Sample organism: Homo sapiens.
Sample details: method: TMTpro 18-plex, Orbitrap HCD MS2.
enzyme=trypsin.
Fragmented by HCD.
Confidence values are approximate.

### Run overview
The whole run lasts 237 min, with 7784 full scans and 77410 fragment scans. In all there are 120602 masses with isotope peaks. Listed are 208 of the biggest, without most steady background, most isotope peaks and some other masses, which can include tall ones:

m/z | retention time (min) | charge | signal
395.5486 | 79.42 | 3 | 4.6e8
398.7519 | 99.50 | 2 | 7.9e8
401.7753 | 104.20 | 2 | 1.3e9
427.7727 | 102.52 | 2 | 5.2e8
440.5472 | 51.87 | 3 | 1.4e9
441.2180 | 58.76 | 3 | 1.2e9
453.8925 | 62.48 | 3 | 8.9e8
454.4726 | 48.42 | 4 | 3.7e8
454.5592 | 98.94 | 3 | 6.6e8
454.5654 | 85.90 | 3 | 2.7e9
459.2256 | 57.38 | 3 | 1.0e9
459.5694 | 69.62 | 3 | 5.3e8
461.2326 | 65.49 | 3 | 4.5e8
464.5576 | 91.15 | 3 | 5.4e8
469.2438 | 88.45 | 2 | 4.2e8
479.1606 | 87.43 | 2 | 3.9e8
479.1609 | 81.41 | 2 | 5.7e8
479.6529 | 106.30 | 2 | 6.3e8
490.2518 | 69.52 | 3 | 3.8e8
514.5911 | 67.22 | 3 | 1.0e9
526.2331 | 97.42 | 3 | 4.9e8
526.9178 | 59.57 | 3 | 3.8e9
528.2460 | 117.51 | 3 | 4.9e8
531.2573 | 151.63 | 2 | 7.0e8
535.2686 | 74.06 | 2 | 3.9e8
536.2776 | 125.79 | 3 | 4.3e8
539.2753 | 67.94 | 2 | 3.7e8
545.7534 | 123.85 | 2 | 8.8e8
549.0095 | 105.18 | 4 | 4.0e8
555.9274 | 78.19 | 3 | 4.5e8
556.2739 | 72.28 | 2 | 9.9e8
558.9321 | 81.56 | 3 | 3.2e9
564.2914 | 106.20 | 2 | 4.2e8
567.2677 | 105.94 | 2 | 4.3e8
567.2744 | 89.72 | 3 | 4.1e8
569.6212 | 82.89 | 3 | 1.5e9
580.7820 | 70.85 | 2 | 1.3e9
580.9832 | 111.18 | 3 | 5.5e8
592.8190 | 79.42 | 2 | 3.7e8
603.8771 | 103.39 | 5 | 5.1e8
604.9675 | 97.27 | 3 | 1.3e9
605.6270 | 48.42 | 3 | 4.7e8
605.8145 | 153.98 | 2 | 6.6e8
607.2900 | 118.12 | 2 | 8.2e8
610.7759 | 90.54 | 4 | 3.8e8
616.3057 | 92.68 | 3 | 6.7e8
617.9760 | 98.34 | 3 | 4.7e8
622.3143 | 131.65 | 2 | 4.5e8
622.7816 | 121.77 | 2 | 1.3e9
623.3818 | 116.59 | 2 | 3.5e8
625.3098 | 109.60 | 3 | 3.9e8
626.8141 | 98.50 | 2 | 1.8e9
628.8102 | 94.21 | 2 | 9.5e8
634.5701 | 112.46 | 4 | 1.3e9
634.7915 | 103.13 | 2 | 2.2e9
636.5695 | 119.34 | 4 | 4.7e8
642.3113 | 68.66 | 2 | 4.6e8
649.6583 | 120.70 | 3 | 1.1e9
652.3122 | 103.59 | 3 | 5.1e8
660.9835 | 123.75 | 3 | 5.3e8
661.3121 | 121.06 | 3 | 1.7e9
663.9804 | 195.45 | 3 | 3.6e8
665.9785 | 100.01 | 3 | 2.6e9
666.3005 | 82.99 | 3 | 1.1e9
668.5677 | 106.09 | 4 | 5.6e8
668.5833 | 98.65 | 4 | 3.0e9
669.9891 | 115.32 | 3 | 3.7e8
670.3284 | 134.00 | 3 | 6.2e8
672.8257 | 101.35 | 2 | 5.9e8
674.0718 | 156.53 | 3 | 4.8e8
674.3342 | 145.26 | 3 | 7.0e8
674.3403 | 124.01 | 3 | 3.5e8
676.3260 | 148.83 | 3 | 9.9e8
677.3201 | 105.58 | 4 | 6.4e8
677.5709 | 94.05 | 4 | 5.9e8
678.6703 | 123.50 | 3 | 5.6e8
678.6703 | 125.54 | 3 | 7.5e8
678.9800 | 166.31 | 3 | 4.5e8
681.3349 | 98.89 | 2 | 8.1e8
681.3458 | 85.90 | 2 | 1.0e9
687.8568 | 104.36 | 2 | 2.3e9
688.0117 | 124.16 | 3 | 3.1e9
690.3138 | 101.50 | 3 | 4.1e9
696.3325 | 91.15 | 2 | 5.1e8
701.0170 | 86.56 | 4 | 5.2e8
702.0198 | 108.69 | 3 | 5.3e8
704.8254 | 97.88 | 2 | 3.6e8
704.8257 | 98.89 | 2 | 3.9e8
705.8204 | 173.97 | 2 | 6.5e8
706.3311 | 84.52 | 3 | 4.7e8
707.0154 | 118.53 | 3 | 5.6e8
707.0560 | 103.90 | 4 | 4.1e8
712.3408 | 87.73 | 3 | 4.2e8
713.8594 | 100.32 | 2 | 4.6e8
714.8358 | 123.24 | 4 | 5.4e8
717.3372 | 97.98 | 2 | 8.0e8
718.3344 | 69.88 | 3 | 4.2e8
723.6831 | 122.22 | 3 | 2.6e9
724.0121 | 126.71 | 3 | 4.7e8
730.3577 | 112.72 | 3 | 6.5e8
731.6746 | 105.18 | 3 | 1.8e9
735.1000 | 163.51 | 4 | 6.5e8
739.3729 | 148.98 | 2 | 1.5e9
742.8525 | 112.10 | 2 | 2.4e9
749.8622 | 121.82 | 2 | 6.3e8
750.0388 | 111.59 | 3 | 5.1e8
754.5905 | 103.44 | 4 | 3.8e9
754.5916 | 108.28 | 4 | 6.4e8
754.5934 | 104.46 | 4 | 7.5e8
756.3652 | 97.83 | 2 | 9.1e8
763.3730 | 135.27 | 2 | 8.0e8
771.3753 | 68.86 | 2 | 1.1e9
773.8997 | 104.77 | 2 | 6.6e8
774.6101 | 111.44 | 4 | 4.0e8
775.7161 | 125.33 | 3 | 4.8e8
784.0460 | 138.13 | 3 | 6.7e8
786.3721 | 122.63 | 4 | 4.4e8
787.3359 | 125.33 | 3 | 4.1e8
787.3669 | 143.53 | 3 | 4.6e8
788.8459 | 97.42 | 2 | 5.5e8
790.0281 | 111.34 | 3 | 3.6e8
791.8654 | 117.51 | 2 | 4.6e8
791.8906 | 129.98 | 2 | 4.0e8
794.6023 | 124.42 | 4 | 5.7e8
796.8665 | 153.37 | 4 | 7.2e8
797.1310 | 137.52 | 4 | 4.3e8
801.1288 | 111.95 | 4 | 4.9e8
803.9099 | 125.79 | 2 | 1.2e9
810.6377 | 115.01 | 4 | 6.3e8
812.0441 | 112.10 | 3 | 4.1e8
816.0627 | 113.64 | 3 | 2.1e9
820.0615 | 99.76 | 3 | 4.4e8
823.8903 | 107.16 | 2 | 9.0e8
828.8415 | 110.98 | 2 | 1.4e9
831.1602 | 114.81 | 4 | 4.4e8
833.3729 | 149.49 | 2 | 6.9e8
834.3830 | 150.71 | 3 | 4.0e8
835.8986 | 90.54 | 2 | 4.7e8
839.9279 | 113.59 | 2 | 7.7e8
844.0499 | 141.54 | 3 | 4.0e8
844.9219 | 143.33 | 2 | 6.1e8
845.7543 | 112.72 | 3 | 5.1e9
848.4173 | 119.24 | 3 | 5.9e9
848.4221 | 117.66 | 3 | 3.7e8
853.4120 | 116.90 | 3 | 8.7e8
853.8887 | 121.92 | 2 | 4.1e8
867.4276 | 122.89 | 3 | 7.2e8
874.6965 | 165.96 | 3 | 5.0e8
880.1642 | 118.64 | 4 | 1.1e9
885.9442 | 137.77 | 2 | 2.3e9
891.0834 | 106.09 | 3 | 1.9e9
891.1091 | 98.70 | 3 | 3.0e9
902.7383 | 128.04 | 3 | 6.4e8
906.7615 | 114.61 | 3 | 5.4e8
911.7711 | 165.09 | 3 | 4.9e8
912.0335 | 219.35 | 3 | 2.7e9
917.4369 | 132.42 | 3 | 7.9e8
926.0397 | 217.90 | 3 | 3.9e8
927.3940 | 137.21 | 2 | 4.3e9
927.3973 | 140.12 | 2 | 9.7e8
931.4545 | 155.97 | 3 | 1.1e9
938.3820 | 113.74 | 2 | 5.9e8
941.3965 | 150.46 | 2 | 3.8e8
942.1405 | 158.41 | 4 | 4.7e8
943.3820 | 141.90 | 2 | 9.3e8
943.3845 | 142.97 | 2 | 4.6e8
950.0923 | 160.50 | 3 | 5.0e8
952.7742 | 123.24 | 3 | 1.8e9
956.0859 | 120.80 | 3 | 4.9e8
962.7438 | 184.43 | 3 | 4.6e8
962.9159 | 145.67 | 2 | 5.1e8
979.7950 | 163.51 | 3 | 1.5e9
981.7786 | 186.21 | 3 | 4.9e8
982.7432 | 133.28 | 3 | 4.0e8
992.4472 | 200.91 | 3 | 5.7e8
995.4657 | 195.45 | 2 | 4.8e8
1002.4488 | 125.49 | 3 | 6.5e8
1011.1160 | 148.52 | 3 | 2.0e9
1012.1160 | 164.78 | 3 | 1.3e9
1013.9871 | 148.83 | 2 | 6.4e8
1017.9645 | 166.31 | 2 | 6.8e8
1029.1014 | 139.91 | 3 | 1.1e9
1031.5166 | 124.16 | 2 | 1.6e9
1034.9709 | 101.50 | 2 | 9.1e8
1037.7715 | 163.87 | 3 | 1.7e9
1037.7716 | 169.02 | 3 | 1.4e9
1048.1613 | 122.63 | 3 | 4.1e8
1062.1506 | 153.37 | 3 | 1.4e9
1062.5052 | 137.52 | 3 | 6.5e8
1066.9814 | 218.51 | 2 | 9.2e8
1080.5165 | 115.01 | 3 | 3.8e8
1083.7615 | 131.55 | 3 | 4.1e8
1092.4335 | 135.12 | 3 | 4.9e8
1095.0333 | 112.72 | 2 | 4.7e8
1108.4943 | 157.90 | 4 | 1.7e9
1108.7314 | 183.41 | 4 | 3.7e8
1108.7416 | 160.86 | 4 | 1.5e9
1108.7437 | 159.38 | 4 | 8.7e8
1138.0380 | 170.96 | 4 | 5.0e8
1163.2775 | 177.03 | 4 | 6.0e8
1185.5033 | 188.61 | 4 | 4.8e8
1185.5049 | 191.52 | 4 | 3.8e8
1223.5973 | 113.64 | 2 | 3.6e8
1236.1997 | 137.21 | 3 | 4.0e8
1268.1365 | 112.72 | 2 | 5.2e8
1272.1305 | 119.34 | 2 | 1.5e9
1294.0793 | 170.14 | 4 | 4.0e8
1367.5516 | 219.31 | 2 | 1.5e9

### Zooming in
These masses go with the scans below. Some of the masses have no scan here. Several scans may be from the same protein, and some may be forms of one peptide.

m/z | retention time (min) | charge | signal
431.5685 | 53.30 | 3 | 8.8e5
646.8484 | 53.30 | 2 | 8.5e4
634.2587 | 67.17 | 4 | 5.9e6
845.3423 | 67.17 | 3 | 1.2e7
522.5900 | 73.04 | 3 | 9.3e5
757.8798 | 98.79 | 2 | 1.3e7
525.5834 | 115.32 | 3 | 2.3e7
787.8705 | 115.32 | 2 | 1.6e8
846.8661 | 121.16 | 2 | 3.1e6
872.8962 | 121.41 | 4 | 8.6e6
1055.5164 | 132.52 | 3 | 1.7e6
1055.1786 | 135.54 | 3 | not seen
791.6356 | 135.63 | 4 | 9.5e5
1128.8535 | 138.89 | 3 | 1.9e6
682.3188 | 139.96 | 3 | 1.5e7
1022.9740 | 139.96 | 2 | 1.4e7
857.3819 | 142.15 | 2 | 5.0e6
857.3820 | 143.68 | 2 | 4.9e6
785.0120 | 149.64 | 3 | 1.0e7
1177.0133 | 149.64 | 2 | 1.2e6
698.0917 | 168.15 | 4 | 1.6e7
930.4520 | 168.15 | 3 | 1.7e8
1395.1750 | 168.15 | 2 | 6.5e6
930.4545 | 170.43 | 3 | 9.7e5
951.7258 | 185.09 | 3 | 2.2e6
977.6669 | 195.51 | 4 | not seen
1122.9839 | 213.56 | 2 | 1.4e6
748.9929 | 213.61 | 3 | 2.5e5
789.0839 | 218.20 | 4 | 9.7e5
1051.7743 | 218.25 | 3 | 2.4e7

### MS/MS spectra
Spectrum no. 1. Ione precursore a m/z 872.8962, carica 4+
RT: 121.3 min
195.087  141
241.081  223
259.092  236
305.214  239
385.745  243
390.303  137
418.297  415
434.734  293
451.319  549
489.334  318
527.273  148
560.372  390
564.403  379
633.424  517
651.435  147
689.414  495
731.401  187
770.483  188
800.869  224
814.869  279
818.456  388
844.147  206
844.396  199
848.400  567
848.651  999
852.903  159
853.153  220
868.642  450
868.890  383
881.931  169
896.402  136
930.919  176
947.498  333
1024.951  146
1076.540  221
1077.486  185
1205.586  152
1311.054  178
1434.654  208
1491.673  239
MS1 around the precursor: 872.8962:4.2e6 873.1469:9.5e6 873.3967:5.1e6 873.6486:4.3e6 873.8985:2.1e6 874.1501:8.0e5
What it could be: {"(+304.21)-IAAEEEEENDGHYQEEEEGGAHS(+79.97)LK(+304.21)": "almost certain"}
Annotation:
451.319 y1
564.403 y2
731.401 y3
434.734 y4^2
527.273 y7^2
930.919 y13^2
418.297 b1
489.334 b2
560.372 b3
689.414 b4
818.456 b5
947.498 b6
1076.540 b7
1205.586 b8
1434.654 b10
1491.673 b11
814.869 b12^2
896.402 b13^2
1024.951 b15^2
1311.054 b21^2
633.424 y3-H3PO4
770.483 y4-H3PO4
385.745 y4-H3PO4^2
881.931 y13-H3PO4^2
390.303 a1
848.400 precursor-H3PO4^4
868.642 precursor-NH3^4
195.087 GH internal
241.081 EE-H2O internal
259.092 EE internal
305.214 tag ion
848.651 precursor-H3PO4^4 iso1
868.890 precursor-NH3^4 iso1

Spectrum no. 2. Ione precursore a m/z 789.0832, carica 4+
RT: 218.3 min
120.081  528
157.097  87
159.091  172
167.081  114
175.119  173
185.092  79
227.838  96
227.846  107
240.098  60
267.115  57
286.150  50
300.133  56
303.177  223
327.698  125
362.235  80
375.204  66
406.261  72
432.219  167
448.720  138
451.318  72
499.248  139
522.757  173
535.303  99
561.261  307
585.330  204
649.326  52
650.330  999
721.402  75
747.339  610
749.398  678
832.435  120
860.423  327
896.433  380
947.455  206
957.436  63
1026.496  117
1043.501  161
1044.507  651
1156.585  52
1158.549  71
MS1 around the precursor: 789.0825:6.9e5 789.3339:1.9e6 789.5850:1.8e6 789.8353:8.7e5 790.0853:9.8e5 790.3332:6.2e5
What it could be: {"(+304.21)-TEDVM(+15.99)FIS(+79.97)DNES(+79.97)FNPSLWEEQR": "almost certain"}
Annotation:
175.119 y1
303.177 y2
432.219 y3
561.261 y4
747.339 y5
860.423 y6
947.455 y7
1044.507 y8
522.757 y8^2
1158.549 y9
406.261 b1
535.303 b2
650.330 b3
749.398 b4
896.433 b5
1043.501 b6
1156.585 b7
286.150 y2-NH3
1026.496 y8-H2O
832.435 b5-CH4SO
721.402 a4
157.097 PS-CO internal
167.081 PS-H2O internal
185.092 PS internal
120.081 immonium F
159.091 immonium W

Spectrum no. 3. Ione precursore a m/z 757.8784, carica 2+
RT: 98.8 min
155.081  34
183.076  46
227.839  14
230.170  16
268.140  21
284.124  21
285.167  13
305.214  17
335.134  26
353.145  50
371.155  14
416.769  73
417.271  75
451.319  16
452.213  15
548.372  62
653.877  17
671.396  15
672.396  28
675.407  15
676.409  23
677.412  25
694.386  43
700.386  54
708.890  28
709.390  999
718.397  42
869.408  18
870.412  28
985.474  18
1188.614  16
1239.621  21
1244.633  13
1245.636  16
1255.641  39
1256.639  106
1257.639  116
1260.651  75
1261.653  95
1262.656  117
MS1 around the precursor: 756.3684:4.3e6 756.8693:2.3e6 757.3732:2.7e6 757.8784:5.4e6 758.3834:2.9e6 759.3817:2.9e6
What it could be: {"(+42.01)-S(+79.97)ATSVDQRPK(+304.21)": "about even", "(+42.01)-SATS(+79.97)VDQRPK(+304.21)": "less likely", "(+42.01)-SAT(+79.97)SVDQRPK(+304.21)": "less likely"}
These differ only in where the modification sits.
Annotation (top candidate):
451.319 y1
548.372 y2
183.076 b2-H3PO4
284.124 b3-H3PO4
371.155 b4-H3PO4
869.408 b8-H3PO4
708.890 precursor-H3PO4^2
305.214 tag ion

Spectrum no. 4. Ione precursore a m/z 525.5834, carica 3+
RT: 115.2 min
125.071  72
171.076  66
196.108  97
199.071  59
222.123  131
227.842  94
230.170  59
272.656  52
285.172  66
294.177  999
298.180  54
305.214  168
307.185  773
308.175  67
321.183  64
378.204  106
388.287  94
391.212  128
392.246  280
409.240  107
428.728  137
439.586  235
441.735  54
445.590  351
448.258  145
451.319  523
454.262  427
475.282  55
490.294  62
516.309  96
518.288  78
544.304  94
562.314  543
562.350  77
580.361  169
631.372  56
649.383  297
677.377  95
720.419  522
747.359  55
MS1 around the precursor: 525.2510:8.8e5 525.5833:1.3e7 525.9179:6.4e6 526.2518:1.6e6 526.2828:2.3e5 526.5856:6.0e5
What it could be: {"(+304.21)-STS(+79.97)PAS(+79.97)EK(+304.21)": "more likely than not", "(+304.21)-ST(+79.97)SPAS(+79.97)EK(+304.21)": "less likely"}
These differ only in where the modification sits.
Annotation (top candidate):
451.319 y1
580.361 y2
747.359 y3
392.246 b1
562.350 y2-H2O
649.383 y3-H3PO4
720.419 y4-H3PO4
409.240 y5-H3PO4^2
475.282 b2-H2O
562.314 b3-H3PO4
305.214 tag ion

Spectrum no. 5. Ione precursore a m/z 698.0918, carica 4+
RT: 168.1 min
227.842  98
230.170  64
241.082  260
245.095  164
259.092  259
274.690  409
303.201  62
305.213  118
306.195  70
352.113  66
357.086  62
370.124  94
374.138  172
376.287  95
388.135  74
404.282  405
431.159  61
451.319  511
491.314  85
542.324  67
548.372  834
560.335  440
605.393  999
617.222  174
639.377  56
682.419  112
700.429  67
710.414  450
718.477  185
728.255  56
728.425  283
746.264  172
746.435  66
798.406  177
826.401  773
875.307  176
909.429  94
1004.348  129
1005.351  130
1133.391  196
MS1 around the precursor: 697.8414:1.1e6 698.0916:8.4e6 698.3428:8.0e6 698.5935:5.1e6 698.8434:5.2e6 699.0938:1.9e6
What it could be: {"(+304.21)-VSS(+79.97)PAPM(+15.99)EGGEEEEELLGPK(+304.21)": "highly likely"}
Annotation:
451.319 y1
548.372 y2
274.690 y2^2
605.393 y3
303.201 y3^2
718.477 y4
404.282 b1
491.314 b2
826.401 b5
560.335 b3-H3PO4
728.425 b5-H3PO4
376.287 a1
798.406 a5
241.082 EE-H2O internal
245.095 PM(+15.99) internal
259.092 EE internal
370.124 EEE-H2O internal
374.138 PM(+15.99)E internal
388.135 EEE internal
431.159 PM(+15.99)EG internal
617.222 PM(+15.99)EGGE internal
305.213 tag ion

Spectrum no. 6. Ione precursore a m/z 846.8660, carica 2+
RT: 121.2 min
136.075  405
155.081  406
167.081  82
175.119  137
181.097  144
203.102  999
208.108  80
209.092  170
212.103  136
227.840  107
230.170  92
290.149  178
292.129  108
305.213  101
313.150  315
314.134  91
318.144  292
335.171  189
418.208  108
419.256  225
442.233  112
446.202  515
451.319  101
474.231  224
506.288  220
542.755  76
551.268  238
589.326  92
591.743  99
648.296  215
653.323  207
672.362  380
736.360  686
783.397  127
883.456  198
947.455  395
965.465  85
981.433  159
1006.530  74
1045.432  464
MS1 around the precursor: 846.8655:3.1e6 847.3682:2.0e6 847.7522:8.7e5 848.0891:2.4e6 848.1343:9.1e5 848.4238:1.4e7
What it could be: {"(+304.21)-NSM(+15.99)T(+79.97)PNPGYQPS": "almost certain"}
Annotation:
203.102 y2
648.296 y6
419.256 b1
506.288 b2
653.323 b3
1045.432 b6
313.150 y3-H2O
314.134 y3-NH3
589.326 b3-CH4SO
736.360 b4-H3PO4
947.455 b6-H3PO4
981.433 b6-CH4SO
155.081 PG internal
212.103 PN internal
292.129 YQ internal
318.144 PGY internal
446.202 PGYQ internal
136.075 immonium Y
305.213 tag ion

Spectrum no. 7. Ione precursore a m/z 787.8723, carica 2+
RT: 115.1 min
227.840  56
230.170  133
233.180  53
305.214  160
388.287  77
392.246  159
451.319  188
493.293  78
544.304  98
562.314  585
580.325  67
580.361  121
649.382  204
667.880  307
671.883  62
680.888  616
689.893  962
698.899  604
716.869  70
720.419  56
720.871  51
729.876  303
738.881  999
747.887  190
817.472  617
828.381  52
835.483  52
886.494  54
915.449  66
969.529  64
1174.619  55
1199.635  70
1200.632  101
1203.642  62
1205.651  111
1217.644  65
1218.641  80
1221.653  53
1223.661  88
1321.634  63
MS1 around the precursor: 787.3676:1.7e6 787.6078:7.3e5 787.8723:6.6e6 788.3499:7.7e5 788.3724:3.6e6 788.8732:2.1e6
What it could be: {"(+304.21)-STS(+79.97)PAS(+79.97)EK(+304.21)": "almost certain"}
Annotation:
451.319 y1
580.361 y2
915.449 y5
392.246 b1
493.293 b2
828.381 b5
649.382 y3-H3PO4
720.419 y4-H3PO4
817.472 y5-H3PO4
562.314 b3-H3PO4
738.881 precursor-H3PO4^2
305.214 tag ion

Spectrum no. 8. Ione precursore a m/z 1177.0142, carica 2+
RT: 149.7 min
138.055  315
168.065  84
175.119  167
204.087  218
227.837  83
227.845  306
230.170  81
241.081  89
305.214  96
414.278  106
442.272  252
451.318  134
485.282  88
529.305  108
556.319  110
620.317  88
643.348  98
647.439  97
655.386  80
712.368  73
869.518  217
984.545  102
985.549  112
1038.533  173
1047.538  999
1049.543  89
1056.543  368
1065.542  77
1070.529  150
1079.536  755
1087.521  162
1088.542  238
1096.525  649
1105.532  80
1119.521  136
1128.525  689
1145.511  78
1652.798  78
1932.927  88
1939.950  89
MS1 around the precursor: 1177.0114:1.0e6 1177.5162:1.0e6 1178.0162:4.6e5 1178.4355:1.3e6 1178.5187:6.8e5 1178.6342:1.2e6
What it could be: {"(+304.21)-HSNS(+79.97)NS(+79.97)VDDTIVALNM(+15.99)R": "about even", "(+304.21)-HSNS(+79.97)NSVDDT(+79.97)IVALNM(+15.99)R": "less likely", "(+304.21)-HSNSNS(+79.97)VDDT(+79.97)IVALNM(+15.99)R": "less likely"}
These differ only in where the modification sits.
Annotation (top candidate):
175.119 y1
620.317 y5
442.272 b1
529.305 b2
643.348 b3
485.282 y4-CH4SO
556.319 y5-CH4SO
655.386 y6-CH4SO
869.518 y8-CH4SO
984.545 y9-CH4SO
712.368 b4-H3PO4
414.278 a1
305.214 tag ion
985.549 y9-CH4SO iso1

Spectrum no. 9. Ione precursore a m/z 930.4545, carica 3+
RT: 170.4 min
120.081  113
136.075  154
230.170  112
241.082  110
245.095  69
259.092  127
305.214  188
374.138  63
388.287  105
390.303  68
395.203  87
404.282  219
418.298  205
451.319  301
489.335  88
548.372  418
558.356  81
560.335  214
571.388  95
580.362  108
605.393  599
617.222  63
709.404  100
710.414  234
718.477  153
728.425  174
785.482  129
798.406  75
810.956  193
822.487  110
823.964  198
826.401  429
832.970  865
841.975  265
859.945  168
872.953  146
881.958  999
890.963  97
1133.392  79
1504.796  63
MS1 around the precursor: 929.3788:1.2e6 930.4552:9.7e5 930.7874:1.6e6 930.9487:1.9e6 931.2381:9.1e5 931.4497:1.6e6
The same neutral mass as scan 5, at another charge, but 2 min later. Shared peaks include that scan's b1, b5, y1, y2, y3 and y4.
What it could be: {"(+304.21)-VSS(+79.97)PAPM(+15.99)EGGEEEEELLGPK(+304.21)": "more likely than not", "(+304.21)-VS(+79.97)SPAPM(+15.99)EGGEEEEELLGPK(+304.21)": "less likely"}
These differ only in where the modification sits.
Annotation (top candidate):
451.319 y1
548.372 y2
605.393 y3
718.477 y4
404.282 b1
826.401 b5
560.335 b3-H3PO4
728.425 b5-H3PO4
798.406 a5
374.138 PM(+15.99)E internal
617.222 PM(+15.99)EGGE internal
305.214 tag ion

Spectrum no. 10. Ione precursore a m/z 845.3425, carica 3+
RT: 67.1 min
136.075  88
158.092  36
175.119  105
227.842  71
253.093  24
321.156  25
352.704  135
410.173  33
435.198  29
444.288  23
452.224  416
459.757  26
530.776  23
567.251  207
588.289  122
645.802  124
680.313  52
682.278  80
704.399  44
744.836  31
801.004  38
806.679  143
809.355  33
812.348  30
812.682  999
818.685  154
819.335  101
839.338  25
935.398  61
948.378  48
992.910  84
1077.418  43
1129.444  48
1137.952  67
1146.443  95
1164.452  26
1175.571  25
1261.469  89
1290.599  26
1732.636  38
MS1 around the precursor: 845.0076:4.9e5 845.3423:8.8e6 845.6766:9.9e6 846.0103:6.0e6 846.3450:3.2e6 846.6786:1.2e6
What it could be: {"(+304.21)-RQDNQNDDS(+79.97)EEHDDGGYR": "almost certain"}
Annotation:
175.119 y1
452.224 y4
567.251 y5
682.278 y6
819.335 y7
410.173 y7^2
948.378 y8
1077.418 y9
704.399 b3
352.704 b3^2
530.776 b6^2
1175.571 b7
588.289 b7^2
1290.599 b8
645.802 b8^2
158.092 y1-NH3
321.156 y2-NH3
435.198 y4-NH3
1146.443 y10-H3PO4
1261.469 y11-H3PO4
1732.636 y15-H3PO4
680.313 b9-H3PO4^2
744.836 b10-H3PO4^2
809.355 b11-H3PO4^2
935.398 b13-H3PO4^2
992.910 b14-H3PO4^2
812.682 precursor-H3PO4^3
839.338 precursor-H2O^3
253.093 HD internal
136.075 immonium Y

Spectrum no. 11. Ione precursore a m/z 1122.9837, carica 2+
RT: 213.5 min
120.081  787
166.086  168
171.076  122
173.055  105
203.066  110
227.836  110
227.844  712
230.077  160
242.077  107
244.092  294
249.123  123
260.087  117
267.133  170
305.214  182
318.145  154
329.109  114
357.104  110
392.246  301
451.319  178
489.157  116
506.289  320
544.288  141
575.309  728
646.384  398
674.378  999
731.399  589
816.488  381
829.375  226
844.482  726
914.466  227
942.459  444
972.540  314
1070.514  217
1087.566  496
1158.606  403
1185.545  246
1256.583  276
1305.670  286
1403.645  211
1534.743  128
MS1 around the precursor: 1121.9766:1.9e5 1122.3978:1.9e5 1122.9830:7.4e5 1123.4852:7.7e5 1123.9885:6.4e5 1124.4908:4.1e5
What it could be: {"(+304.21)-SNS(+79.97)VGIQDAFNDGSDSTF": "almost certain"}
Annotation:
166.086 y1
267.133 y2
392.246 b1
506.289 b2
829.375 b5
942.459 b6
1070.514 b7
1185.545 b8
1256.583 b9
1403.645 b10
249.123 y2-H2O
575.309 b3-H3PO4
674.378 b4-H3PO4
731.399 b5-H3PO4
844.482 b6-H3PO4
972.540 b7-H3PO4
1087.566 b8-H3PO4
1158.606 b9-H3PO4
1305.670 b10-H3PO4
1534.743 b12-H3PO4
914.466 a6
173.055 DG internal
203.066 SD internal
230.077 ND internal
242.077 DGS-H2O internal
244.092 QD internal
260.087 DGS internal
120.081 immonium F
305.214 tag ion

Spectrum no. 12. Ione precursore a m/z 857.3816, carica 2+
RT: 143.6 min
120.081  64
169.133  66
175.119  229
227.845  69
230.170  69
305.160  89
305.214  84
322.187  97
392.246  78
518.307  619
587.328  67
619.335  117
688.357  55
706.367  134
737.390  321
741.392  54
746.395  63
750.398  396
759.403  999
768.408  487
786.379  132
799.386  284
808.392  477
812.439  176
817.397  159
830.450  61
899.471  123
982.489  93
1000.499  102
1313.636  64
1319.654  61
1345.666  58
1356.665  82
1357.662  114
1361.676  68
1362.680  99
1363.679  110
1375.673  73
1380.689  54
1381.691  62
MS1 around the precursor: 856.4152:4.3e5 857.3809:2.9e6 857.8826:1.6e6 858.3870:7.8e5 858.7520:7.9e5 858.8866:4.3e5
What it could be: {"(+304.21)-SGTS(+79.97)SPQS(+79.97)PVFR": "more likely than not", "(+304.21)-SGT(+79.97)SSPQS(+79.97)PVFR": "less likely", "(+304.21)-SGTSS(+79.97)PQS(+79.97)PVFR": "less likely"}
These differ only in where the modification sits.
Annotation (top candidate):
175.119 y1
322.187 y2
518.307 y4
392.246 b1
305.160 y2-NH3
587.328 y5-H3PO4
812.439 y7-H3PO4
899.471 y8-H3PO4
619.335 b4-H3PO4
706.367 b5-H3PO4
808.392 precursor-H3PO4^2
120.081 immonium F
305.214 tag ion

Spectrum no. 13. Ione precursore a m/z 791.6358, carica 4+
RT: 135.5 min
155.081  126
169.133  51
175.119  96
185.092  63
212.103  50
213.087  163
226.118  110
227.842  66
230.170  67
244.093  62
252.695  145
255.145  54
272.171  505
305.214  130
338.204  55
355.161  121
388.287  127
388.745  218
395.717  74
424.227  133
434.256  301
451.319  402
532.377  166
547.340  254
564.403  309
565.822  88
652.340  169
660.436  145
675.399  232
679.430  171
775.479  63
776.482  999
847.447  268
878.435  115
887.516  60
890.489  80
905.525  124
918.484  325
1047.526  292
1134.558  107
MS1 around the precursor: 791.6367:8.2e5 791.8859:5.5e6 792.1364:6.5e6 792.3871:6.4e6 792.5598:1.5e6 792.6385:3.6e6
What it could be: {"(+304.21)-ELQDGAESNGGGGGGGAGSGGGPGAEPDLK(+304.21)": "highly likely"}
Annotation:
451.319 y1
564.403 y2
679.430 y3
776.482 y4
388.745 y4^2
905.525 y5
565.822 y8^2
434.256 b1
547.340 b2
675.399 b3
847.447 b5
918.484 b6
1047.526 b7
1134.558 b8
887.516 y5-H2O
890.489 a6
155.081 GP internal
185.092 PD-CO internal
212.103 GGP internal
213.087 PD internal
226.118 PGA internal
244.093 QD internal
355.161 PGAE internal
305.214 tag ion

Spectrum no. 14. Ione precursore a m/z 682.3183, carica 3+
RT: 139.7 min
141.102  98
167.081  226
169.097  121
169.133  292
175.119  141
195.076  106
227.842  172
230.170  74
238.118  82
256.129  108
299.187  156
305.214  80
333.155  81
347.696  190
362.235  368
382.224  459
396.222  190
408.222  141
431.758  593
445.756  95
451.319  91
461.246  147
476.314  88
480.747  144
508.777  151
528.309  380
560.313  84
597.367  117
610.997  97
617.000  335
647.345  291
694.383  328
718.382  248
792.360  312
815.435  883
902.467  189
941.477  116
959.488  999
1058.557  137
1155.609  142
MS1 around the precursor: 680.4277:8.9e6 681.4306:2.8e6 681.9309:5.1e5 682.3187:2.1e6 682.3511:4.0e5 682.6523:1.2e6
What it could be: {"(+304.21)-GPS(+79.97)PS(+79.97)PVGSPASVAQSR": "almost certain"}
Annotation:
175.119 y1
461.246 y4
560.313 y5
647.345 y6
718.382 y7
815.435 y8
408.222 y8^2
902.467 y9
959.488 y10
1058.557 y11
1155.609 y12
362.235 b1
941.477 y10-H2O
528.309 b3-H3PO4
792.360 b5-H3PO4
141.102 PA-CO internal
169.097 PA internal
238.118 SPA-H2O internal
256.129 SPA internal
305.214 tag ion

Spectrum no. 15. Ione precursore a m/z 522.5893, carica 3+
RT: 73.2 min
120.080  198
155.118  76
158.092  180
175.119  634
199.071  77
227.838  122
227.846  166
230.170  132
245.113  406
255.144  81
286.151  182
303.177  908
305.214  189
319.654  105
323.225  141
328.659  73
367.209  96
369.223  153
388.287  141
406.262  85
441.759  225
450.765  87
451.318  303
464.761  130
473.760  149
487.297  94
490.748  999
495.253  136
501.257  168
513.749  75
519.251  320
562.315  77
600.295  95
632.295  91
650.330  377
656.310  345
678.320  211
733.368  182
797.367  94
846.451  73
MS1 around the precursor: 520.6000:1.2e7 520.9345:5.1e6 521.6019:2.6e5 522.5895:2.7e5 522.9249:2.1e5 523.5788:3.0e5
What it could be: {"(+304.21)-TDEM(+15.99)LHTDQR": "almost certain"}
Annotation:
175.119 y1
303.177 y2
519.251 y4
656.310 y5
328.659 y5^2
406.262 b1
650.330 b3
797.367 b4
632.295 b8^2
158.092 y1-NH3
286.151 y2-NH3
319.654 y5-H2O^2
733.368 b4-CH4SO
846.451 b5-CH4SO
501.257 precursor-CH4SO^3
305.214 tag ion

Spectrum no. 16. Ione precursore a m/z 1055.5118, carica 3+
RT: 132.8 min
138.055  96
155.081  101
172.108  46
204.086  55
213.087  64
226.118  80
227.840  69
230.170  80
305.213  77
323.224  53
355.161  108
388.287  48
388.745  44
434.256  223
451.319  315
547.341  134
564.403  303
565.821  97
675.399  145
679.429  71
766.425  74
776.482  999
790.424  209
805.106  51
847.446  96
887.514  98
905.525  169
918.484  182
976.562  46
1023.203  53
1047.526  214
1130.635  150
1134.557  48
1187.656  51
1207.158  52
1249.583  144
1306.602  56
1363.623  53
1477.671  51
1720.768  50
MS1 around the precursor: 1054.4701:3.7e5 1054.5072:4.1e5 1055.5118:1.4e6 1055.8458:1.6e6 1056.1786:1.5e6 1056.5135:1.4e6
Compared with scan 13, the neutral mass is about 1.00 Da heavier. The peaks in common include scan 13's b8, y1, y2, y3, y4, y4^2, y5 and y8^2.
What it could be: {"(+304.21)-ELQDGAESN(+0.98)GGGGGGGAGSGGGPGAEPDLK(+304.21)": "almost certain"}
Annotation:
451.319 y1
564.403 y2
679.429 y3
776.482 y4
388.745 y4^2
905.525 y5
976.562 y6
1130.635 y8
565.821 y8^2
1187.656 y9
434.256 b1
547.341 b2
675.399 b3
790.424 b4
847.446 b5
918.484 b6
1047.526 b7
1134.557 b8
1249.583 b9
1306.602 b10
1363.623 b11
1477.671 b13
887.514 y5-H2O
155.081 GP internal
213.087 PD internal
226.118 PGA internal
355.161 PGAE internal
305.213 tag ion

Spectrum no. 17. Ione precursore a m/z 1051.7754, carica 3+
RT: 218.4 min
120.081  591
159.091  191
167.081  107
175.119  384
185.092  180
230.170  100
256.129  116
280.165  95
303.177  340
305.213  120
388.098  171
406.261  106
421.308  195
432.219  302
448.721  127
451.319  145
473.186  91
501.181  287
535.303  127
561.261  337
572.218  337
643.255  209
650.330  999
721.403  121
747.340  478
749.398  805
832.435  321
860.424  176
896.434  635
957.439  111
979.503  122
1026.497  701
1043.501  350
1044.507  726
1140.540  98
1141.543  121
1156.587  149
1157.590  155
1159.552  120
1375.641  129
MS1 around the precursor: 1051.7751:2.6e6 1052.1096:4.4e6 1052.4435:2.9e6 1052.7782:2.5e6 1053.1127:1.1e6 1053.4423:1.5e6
The same neutral mass as scan 2, at another charge and at about the same time. Recurring here: that scan's b7, y1, y2, y3, y4, y5, y6 and y8.
What it could be: {"(+304.21)-TEDVM(+15.99)FIS(+79.97)DNES(+79.97)FNPSLWEEQR": "about even", "(+304.21)-TEDVM(+15.99)FISDNES(+79.97)FNPS(+79.97)LWEEQR": "less likely", "(+304.21)-TEDVM(+15.99)FIS(+79.97)DNESFNPS(+79.97)LWEEQR": "less likely"}
These differ only in where the modification sits.
Annotation (top candidate):
175.119 y1
303.177 y2
432.219 y3
561.261 y4
747.340 y5
860.424 y6
1044.507 y8
406.261 b1
535.303 b2
650.330 b3
749.398 b4
896.434 b5
1043.501 b6
1156.587 b7
1026.497 y8-H2O
1140.540 y9-H2O
832.435 b5-CH4SO
979.503 b6-CH4SO
721.403 a4
167.081 PS-H2O internal
185.092 PS internal
120.081 immonium F
159.091 immonium W
305.213 tag ion
1141.543 y9-H2O iso1
1157.590 b7 iso1

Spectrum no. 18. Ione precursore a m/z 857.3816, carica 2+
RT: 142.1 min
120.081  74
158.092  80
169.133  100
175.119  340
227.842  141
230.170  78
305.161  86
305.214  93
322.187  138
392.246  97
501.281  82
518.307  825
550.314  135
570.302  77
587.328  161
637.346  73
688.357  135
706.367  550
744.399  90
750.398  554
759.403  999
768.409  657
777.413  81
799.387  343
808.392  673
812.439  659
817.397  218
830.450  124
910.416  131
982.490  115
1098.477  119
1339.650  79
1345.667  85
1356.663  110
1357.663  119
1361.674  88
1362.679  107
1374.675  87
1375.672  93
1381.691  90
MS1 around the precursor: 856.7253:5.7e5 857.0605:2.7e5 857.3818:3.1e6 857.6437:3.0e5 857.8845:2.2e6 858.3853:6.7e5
What it could be: {"(+304.21)-SGTSS(+79.97)PQS(+79.97)PVFR": "almost certain"}
Annotation:
175.119 y1
322.187 y2
518.307 y4
910.416 y7
392.246 b1
550.314 b3
637.346 b4
158.092 y1-NH3
305.161 y2-NH3
501.281 y4-NH3
587.328 y5-H3PO4
812.439 y7-H3PO4
706.367 b5-H3PO4
1098.477 b8-H3PO4
808.392 precursor-H3PO4^2
120.081 immonium F
305.214 tag ion

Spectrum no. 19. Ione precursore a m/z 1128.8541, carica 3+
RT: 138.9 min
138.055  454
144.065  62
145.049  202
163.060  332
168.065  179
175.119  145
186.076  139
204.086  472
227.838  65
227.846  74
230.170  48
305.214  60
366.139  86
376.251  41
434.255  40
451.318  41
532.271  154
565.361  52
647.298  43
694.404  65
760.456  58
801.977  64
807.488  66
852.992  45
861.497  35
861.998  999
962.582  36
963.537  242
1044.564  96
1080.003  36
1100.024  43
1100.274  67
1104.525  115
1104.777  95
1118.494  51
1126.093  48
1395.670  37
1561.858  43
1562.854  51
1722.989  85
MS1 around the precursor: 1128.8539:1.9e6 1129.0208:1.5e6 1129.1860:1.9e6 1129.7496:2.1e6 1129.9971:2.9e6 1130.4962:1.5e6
What it could be: {"(+304.21)-ATLSTLAVAVN(+1864.63)R": "highly likely"}
Annotation:
175.119 y1
376.251 b1
962.582 b7
760.456 b5-H2O
138.055 HexNAc fragment
144.065 HexNAc fragment
168.065 HexNAc-2H2O
186.076 HexNAc-H2O
204.086 HexNAc
366.139 HexHexNAc
861.998 Y1^2
963.537 Y2^2
1044.564 Y3^2
1722.989 Y1
305.214 tag ion

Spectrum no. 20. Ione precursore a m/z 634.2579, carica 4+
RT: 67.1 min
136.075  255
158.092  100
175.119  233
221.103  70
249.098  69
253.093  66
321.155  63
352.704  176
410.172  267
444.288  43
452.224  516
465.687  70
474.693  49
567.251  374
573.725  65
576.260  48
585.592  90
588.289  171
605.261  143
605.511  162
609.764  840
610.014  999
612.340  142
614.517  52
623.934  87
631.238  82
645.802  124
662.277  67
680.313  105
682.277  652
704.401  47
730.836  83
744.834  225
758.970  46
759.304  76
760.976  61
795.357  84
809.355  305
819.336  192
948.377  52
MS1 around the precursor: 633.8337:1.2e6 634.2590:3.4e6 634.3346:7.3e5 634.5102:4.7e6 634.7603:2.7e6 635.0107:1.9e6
The same neutral mass as scan 10, at another charge and at about the same time. Recurring here: scan 10's b8^2, y1, y4, y5, y6, y7, y7^2 and y8.
What it could be: {"(+304.21)-RQDNQNDDS(+79.97)EEHDDGGYR": "almost certain"}
Annotation:
175.119 y1
452.224 y4
567.251 y5
682.277 y6
819.336 y7
410.172 y7^2
948.377 y8
474.693 y8^2
704.401 b3
352.704 b3^2
588.289 b7^2
645.802 b8^2
158.092 y1-NH3
321.155 y2-NH3
465.687 y8-H2O^2
573.725 y10-H3PO4^2
631.238 y11-H3PO4^2
680.313 b9-H3PO4^2
744.834 b10-H3PO4^2
809.355 b11-H3PO4^2
609.764 precursor-H3PO4^4
253.093 HD internal
136.075 immonium Y
610.014 precursor-H3PO4^4 iso1

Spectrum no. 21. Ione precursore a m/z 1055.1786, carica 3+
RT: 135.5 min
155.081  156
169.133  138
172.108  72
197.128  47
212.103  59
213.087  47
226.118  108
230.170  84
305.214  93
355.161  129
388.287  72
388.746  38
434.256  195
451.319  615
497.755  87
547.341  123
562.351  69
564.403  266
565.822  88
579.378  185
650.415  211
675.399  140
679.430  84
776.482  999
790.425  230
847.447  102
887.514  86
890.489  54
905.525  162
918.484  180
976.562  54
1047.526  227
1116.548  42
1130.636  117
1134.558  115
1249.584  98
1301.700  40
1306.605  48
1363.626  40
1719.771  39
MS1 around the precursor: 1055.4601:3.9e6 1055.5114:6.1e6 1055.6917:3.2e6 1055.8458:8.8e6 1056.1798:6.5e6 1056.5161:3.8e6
The same neutral mass as scan 13, at another charge and at about the same time. Shared peaks include scan 13's b8, y1, y2, y3, y4, y4^2, y5 and y8^2.
What it could be: {"(+304.21)-ELQDGAESNGGGGGGGAGSGGGPGAEPDLK(+304.21)": "highly likely"}
Annotation:
451.319 y1
564.403 y2
679.430 y3
776.482 y4
388.746 y4^2
905.525 y5
976.562 y6
1130.636 y8
565.822 y8^2
1301.700 y11
434.256 b1
547.341 b2
675.399 b3
790.425 b4
847.447 b5
918.484 b6
1047.526 b7
1134.558 b8
887.514 y5-H2O
1116.548 b8-H2O
890.489 a6
155.081 GP internal
212.103 GGP internal
213.087 PD internal
226.118 PGA internal
355.161 PGAE internal
305.214 tag ion

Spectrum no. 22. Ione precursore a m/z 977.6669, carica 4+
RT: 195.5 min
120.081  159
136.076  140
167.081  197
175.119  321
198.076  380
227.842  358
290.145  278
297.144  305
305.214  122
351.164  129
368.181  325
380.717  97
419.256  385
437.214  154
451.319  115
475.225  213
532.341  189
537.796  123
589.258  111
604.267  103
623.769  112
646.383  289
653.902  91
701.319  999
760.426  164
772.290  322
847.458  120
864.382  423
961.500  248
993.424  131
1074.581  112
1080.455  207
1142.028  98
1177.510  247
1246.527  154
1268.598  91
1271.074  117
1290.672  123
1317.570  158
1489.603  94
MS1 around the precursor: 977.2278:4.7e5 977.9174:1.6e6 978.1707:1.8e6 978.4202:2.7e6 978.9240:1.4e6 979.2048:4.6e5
What it could be: {"(+304.21)-NLNNSNLFS(+79.97)PVNRDS(+79.97)ENLAS(+79.97)PSEYPENGER": "more likely than not"}
Annotation:
175.119 y1
475.225 y4
604.267 y5
701.319 y6
351.164 y6^2
864.382 y7
993.424 y8
1080.455 y9
1177.510 y10
589.258 y10^2
419.256 b1
532.341 b2
646.383 b3
760.426 b4
847.458 b5
961.500 b6
1074.581 b7
1246.527 y11-H3PO4
623.769 y11-H3PO4^2
1317.570 y12-H3PO4
1290.672 b9-H3PO4
120.081 immonium F
136.076 immonium Y
305.214 tag ion

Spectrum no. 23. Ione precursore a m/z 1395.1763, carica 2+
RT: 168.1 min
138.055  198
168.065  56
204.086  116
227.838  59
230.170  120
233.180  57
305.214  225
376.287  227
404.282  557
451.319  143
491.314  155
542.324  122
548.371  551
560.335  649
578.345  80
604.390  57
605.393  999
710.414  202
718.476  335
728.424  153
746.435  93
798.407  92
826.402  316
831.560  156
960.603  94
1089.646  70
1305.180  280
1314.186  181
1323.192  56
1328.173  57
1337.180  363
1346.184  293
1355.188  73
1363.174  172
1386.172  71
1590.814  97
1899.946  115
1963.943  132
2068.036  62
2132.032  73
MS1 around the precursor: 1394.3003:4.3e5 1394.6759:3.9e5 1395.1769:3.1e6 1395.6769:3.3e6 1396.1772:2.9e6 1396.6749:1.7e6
Same neutral mass as scan 5, at another charge and at about the same time. The peaks in common include scan 5's b1, b2, b5, y1, y2, y3 and y4.
What it could be: {"(+304.21)-VSS(+79.97)PAPM(+15.99)EGGEEEEELLGPK(+304.21)": "almost certain"}
Annotation:
451.319 y1
548.371 y2
605.393 y3
718.476 y4
831.560 y5
960.603 y6
1089.646 y7
1590.814 y12
1963.943 y15
2132.032 y17
404.282 b1
491.314 b2
826.402 b5
1899.946 y15-CH4SO
2068.036 y17-CH4SO
560.335 b3-H3PO4
728.424 b5-H3PO4
376.287 a1
798.407 a5
1346.184 precursor-H3PO4^2
1363.174 precursor-CH4SO^2
1386.172 precursor-H2O^2
305.214 tag ion

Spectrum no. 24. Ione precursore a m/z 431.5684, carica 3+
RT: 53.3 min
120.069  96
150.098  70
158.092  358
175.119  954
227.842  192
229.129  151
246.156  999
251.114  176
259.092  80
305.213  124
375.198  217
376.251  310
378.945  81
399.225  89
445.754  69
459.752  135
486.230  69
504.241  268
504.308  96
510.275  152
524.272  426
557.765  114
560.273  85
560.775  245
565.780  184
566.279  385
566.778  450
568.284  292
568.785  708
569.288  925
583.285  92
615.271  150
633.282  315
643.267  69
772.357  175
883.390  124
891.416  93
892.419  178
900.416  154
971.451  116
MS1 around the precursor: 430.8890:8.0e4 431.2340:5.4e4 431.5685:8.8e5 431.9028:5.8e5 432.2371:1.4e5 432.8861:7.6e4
What it could be: {"(+304.21)-AQREEEAR": "almost certain"}
Annotation:
175.119 y1
246.156 y2
375.198 y3
504.241 y4
633.282 y5
376.251 b1
504.308 b2
459.752 b5^2
524.272 b6^2
158.092 y1-NH3
229.129 y2-NH3
486.230 y4-H2O
615.271 y5-H2O
772.357 y6-NH3
900.416 y7-NH3
259.092 EE internal
305.213 tag ion

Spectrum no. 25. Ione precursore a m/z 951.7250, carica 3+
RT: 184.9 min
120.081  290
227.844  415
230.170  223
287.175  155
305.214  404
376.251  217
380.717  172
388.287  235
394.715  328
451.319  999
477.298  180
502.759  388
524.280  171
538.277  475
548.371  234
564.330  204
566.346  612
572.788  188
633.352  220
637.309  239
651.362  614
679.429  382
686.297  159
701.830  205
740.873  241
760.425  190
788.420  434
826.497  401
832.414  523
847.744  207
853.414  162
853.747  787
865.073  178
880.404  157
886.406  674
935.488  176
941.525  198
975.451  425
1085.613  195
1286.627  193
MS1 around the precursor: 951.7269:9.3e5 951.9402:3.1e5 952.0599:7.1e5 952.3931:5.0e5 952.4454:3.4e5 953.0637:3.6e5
What it could be: {"(+304.21)-ATSSHFS(+79.97)AS(+79.97)EES(+79.97)M(+15.99)DFLDK(+304.21)": "almost certain"}
Annotation:
451.319 y1
566.346 y2
679.429 y3
826.497 y4
941.525 y5
376.251 b1
477.298 b2
564.330 b3
651.362 b4
788.420 b5
394.715 b5^2
935.488 b6
1286.627 y8-H3PO4
633.352 b4-H2O
502.759 b7-H3PO4^2
538.277 b8-H3PO4^2
686.297 b10-H3PO4^2
760.425 a5
120.081 immonium F
305.214 tag ion

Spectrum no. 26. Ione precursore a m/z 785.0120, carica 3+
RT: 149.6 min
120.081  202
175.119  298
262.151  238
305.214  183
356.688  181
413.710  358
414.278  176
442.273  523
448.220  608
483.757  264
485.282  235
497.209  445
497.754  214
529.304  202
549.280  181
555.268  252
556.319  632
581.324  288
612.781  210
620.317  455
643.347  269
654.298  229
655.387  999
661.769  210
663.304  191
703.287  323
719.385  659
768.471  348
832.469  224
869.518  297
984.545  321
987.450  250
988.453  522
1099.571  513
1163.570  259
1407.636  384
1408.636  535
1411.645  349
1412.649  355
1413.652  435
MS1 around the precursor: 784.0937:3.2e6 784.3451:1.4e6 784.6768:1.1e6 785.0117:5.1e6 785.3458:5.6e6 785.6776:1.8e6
What it could be: {"(+304.21)-HSNS(+79.97)NS(+79.97)VDDTIVALNM(+15.99)R": "almost certain"}
Annotation:
175.119 y1
549.280 y4
620.317 y5
719.385 y6
832.469 y7
1163.570 y10
442.273 b1
529.304 b2
643.347 b3
485.282 y4-CH4SO
556.319 y5-CH4SO
655.387 y6-CH4SO
768.471 y7-CH4SO
869.518 y8-CH4SO
984.545 y9-CH4SO
1099.571 y10-CH4SO
356.688 b4-H3PO4^2
413.710 b5-H3PO4^2
497.209 b6-H3PO4^2
661.769 b9-H3PO4^2
414.278 a1
305.214 tag ion

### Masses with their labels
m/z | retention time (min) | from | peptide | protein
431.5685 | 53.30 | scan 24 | (+304.21)-AQREEEAR | ST13 (or a close relative)
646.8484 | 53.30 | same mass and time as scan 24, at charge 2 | (+304.21)-AQREEEAR | ST13 (or a close relative)
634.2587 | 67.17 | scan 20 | (+304.21)-RQDNQNDDS(+79.97)EEHDDGGYR | TRMT13
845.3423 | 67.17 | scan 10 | (+304.21)-RQDNQNDDS(+79.97)EEHDDGGYR | TRMT13
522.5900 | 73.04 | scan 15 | (+304.21)-TDEM(+15.99)LHTDQR | ARID1A
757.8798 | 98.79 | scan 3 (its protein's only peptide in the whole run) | (+42.01)-S(+79.97)ATSVDQRPK(+304.21) (site uncertain) | YTHDF3 (rests on one peptide)
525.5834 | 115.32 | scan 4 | (+304.21)-STS(+79.97)PAS(+79.97)EK(+304.21) (site uncertain) | ZMYND8
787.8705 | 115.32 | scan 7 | (+304.21)-STS(+79.97)PAS(+79.97)EK(+304.21) | ZMYND8
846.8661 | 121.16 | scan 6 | (+304.21)-NSM(+15.99)T(+79.97)PNPGYQPS | ARID1A
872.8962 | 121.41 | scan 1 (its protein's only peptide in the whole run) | (+304.21)-IAAEEEEENDGHYQEEEEGGAHS(+79.97)LK(+304.21) | ATG2B (rests on one peptide)
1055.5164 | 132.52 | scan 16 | (+304.21)-ELQDGAESN(+0.98)GGGGGGGAGSGGGPGAEPDLK(+304.21) | ARID1A
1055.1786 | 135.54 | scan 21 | (+304.21)-ELQDGAESNGGGGGGGAGSGGGPGAEPDLK(+304.21) | ARID1A
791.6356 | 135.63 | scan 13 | (+304.21)-ELQDGAESNGGGGGGGAGSGGGPGAEPDLK(+304.21) | ARID1A
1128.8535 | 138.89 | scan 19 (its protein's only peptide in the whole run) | (+304.21)-ATLSTLAVAVN(+1864.63)R | CHPF2 (rests on one peptide)
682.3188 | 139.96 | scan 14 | (+304.21)-GPS(+79.97)PS(+79.97)PVGSPASVAQSR | ARID1A
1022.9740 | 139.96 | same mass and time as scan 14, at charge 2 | (+304.21)-GPS(+79.97)PS(+79.97)PVGSPASVAQSR | ARID1A
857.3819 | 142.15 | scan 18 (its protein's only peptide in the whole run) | (+304.21)-SGTSS(+79.97)PQS(+79.97)PVFR | AFAP1 (rests on one peptide)
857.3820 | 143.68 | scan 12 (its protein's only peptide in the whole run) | (+304.21)-SGTS(+79.97)SPQS(+79.97)PVFR (site uncertain) | AFAP1 (rests on one peptide)
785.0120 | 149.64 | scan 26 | (+304.21)-HSNS(+79.97)NS(+79.97)VDDTIVALNM(+15.99)R | NUP98
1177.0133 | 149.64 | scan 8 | (+304.21)-HSNS(+79.97)NS(+79.97)VDDTIVALNM(+15.99)R (site uncertain) | NUP98
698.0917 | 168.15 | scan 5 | (+304.21)-VSS(+79.97)PAPM(+15.99)EGGEEEEELLGPK(+304.21) | ARID1A
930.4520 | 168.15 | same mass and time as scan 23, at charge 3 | (+304.21)-VSS(+79.97)PAPM(+15.99)EGGEEEEELLGPK(+304.21) | ARID1A
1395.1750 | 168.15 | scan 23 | (+304.21)-VSS(+79.97)PAPM(+15.99)EGGEEEEELLGPK(+304.21) | ARID1A
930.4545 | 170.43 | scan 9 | (+304.21)-VSS(+79.97)PAPM(+15.99)EGGEEEEELLGPK(+304.21) (site uncertain) | ARID1A
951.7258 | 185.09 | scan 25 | (+304.21)-ATSSHFS(+79.97)AS(+79.97)EES(+79.97)M(+15.99)DFLDK(+304.21) | ZMYND8
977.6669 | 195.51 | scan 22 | (+304.21)-NLNNSNLFS(+79.97)PVNRDS(+79.97)ENLAS(+79.97)PSEYPENGER (uncertain) | NUP98, if the peptide is right
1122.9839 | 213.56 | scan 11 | (+304.21)-SNS(+79.97)VGIQDAFNDGSDSTF | ARID1A
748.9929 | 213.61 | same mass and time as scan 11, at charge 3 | (+304.21)-SNS(+79.97)VGIQDAFNDGSDSTF | ARID1A
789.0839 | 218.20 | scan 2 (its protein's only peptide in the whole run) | (+304.21)-TEDVM(+15.99)FIS(+79.97)DNES(+79.97)FNPSLWEEQR | ERBIN (rests on one peptide)
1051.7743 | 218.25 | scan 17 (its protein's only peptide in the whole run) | (+304.21)-TEDVM(+15.99)FIS(+79.97)DNES(+79.97)FNPSLWEEQR (site uncertain) | ERBIN (rests on one peptide)

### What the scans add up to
- Scans 4, 7 and 25: 2 peptides of MYND-type zinc finger-containing chromatin reader ZMYND8 (ZMYND8, Q9ULU4). These scans cover residues 454-471 and 650-657 of its 1186 residues.
- Scans 5, 6, 9, 11, 13, 14, 15, 16, 21 and 23: 6 peptides of AT-rich interactive domain-containing protein 1A (ARID1A, O14497). These scans cover residues 72-101, 694-710, 1182-1199, 1203-1214, 1529-1538 and 1753-1772 of its 2285 residues.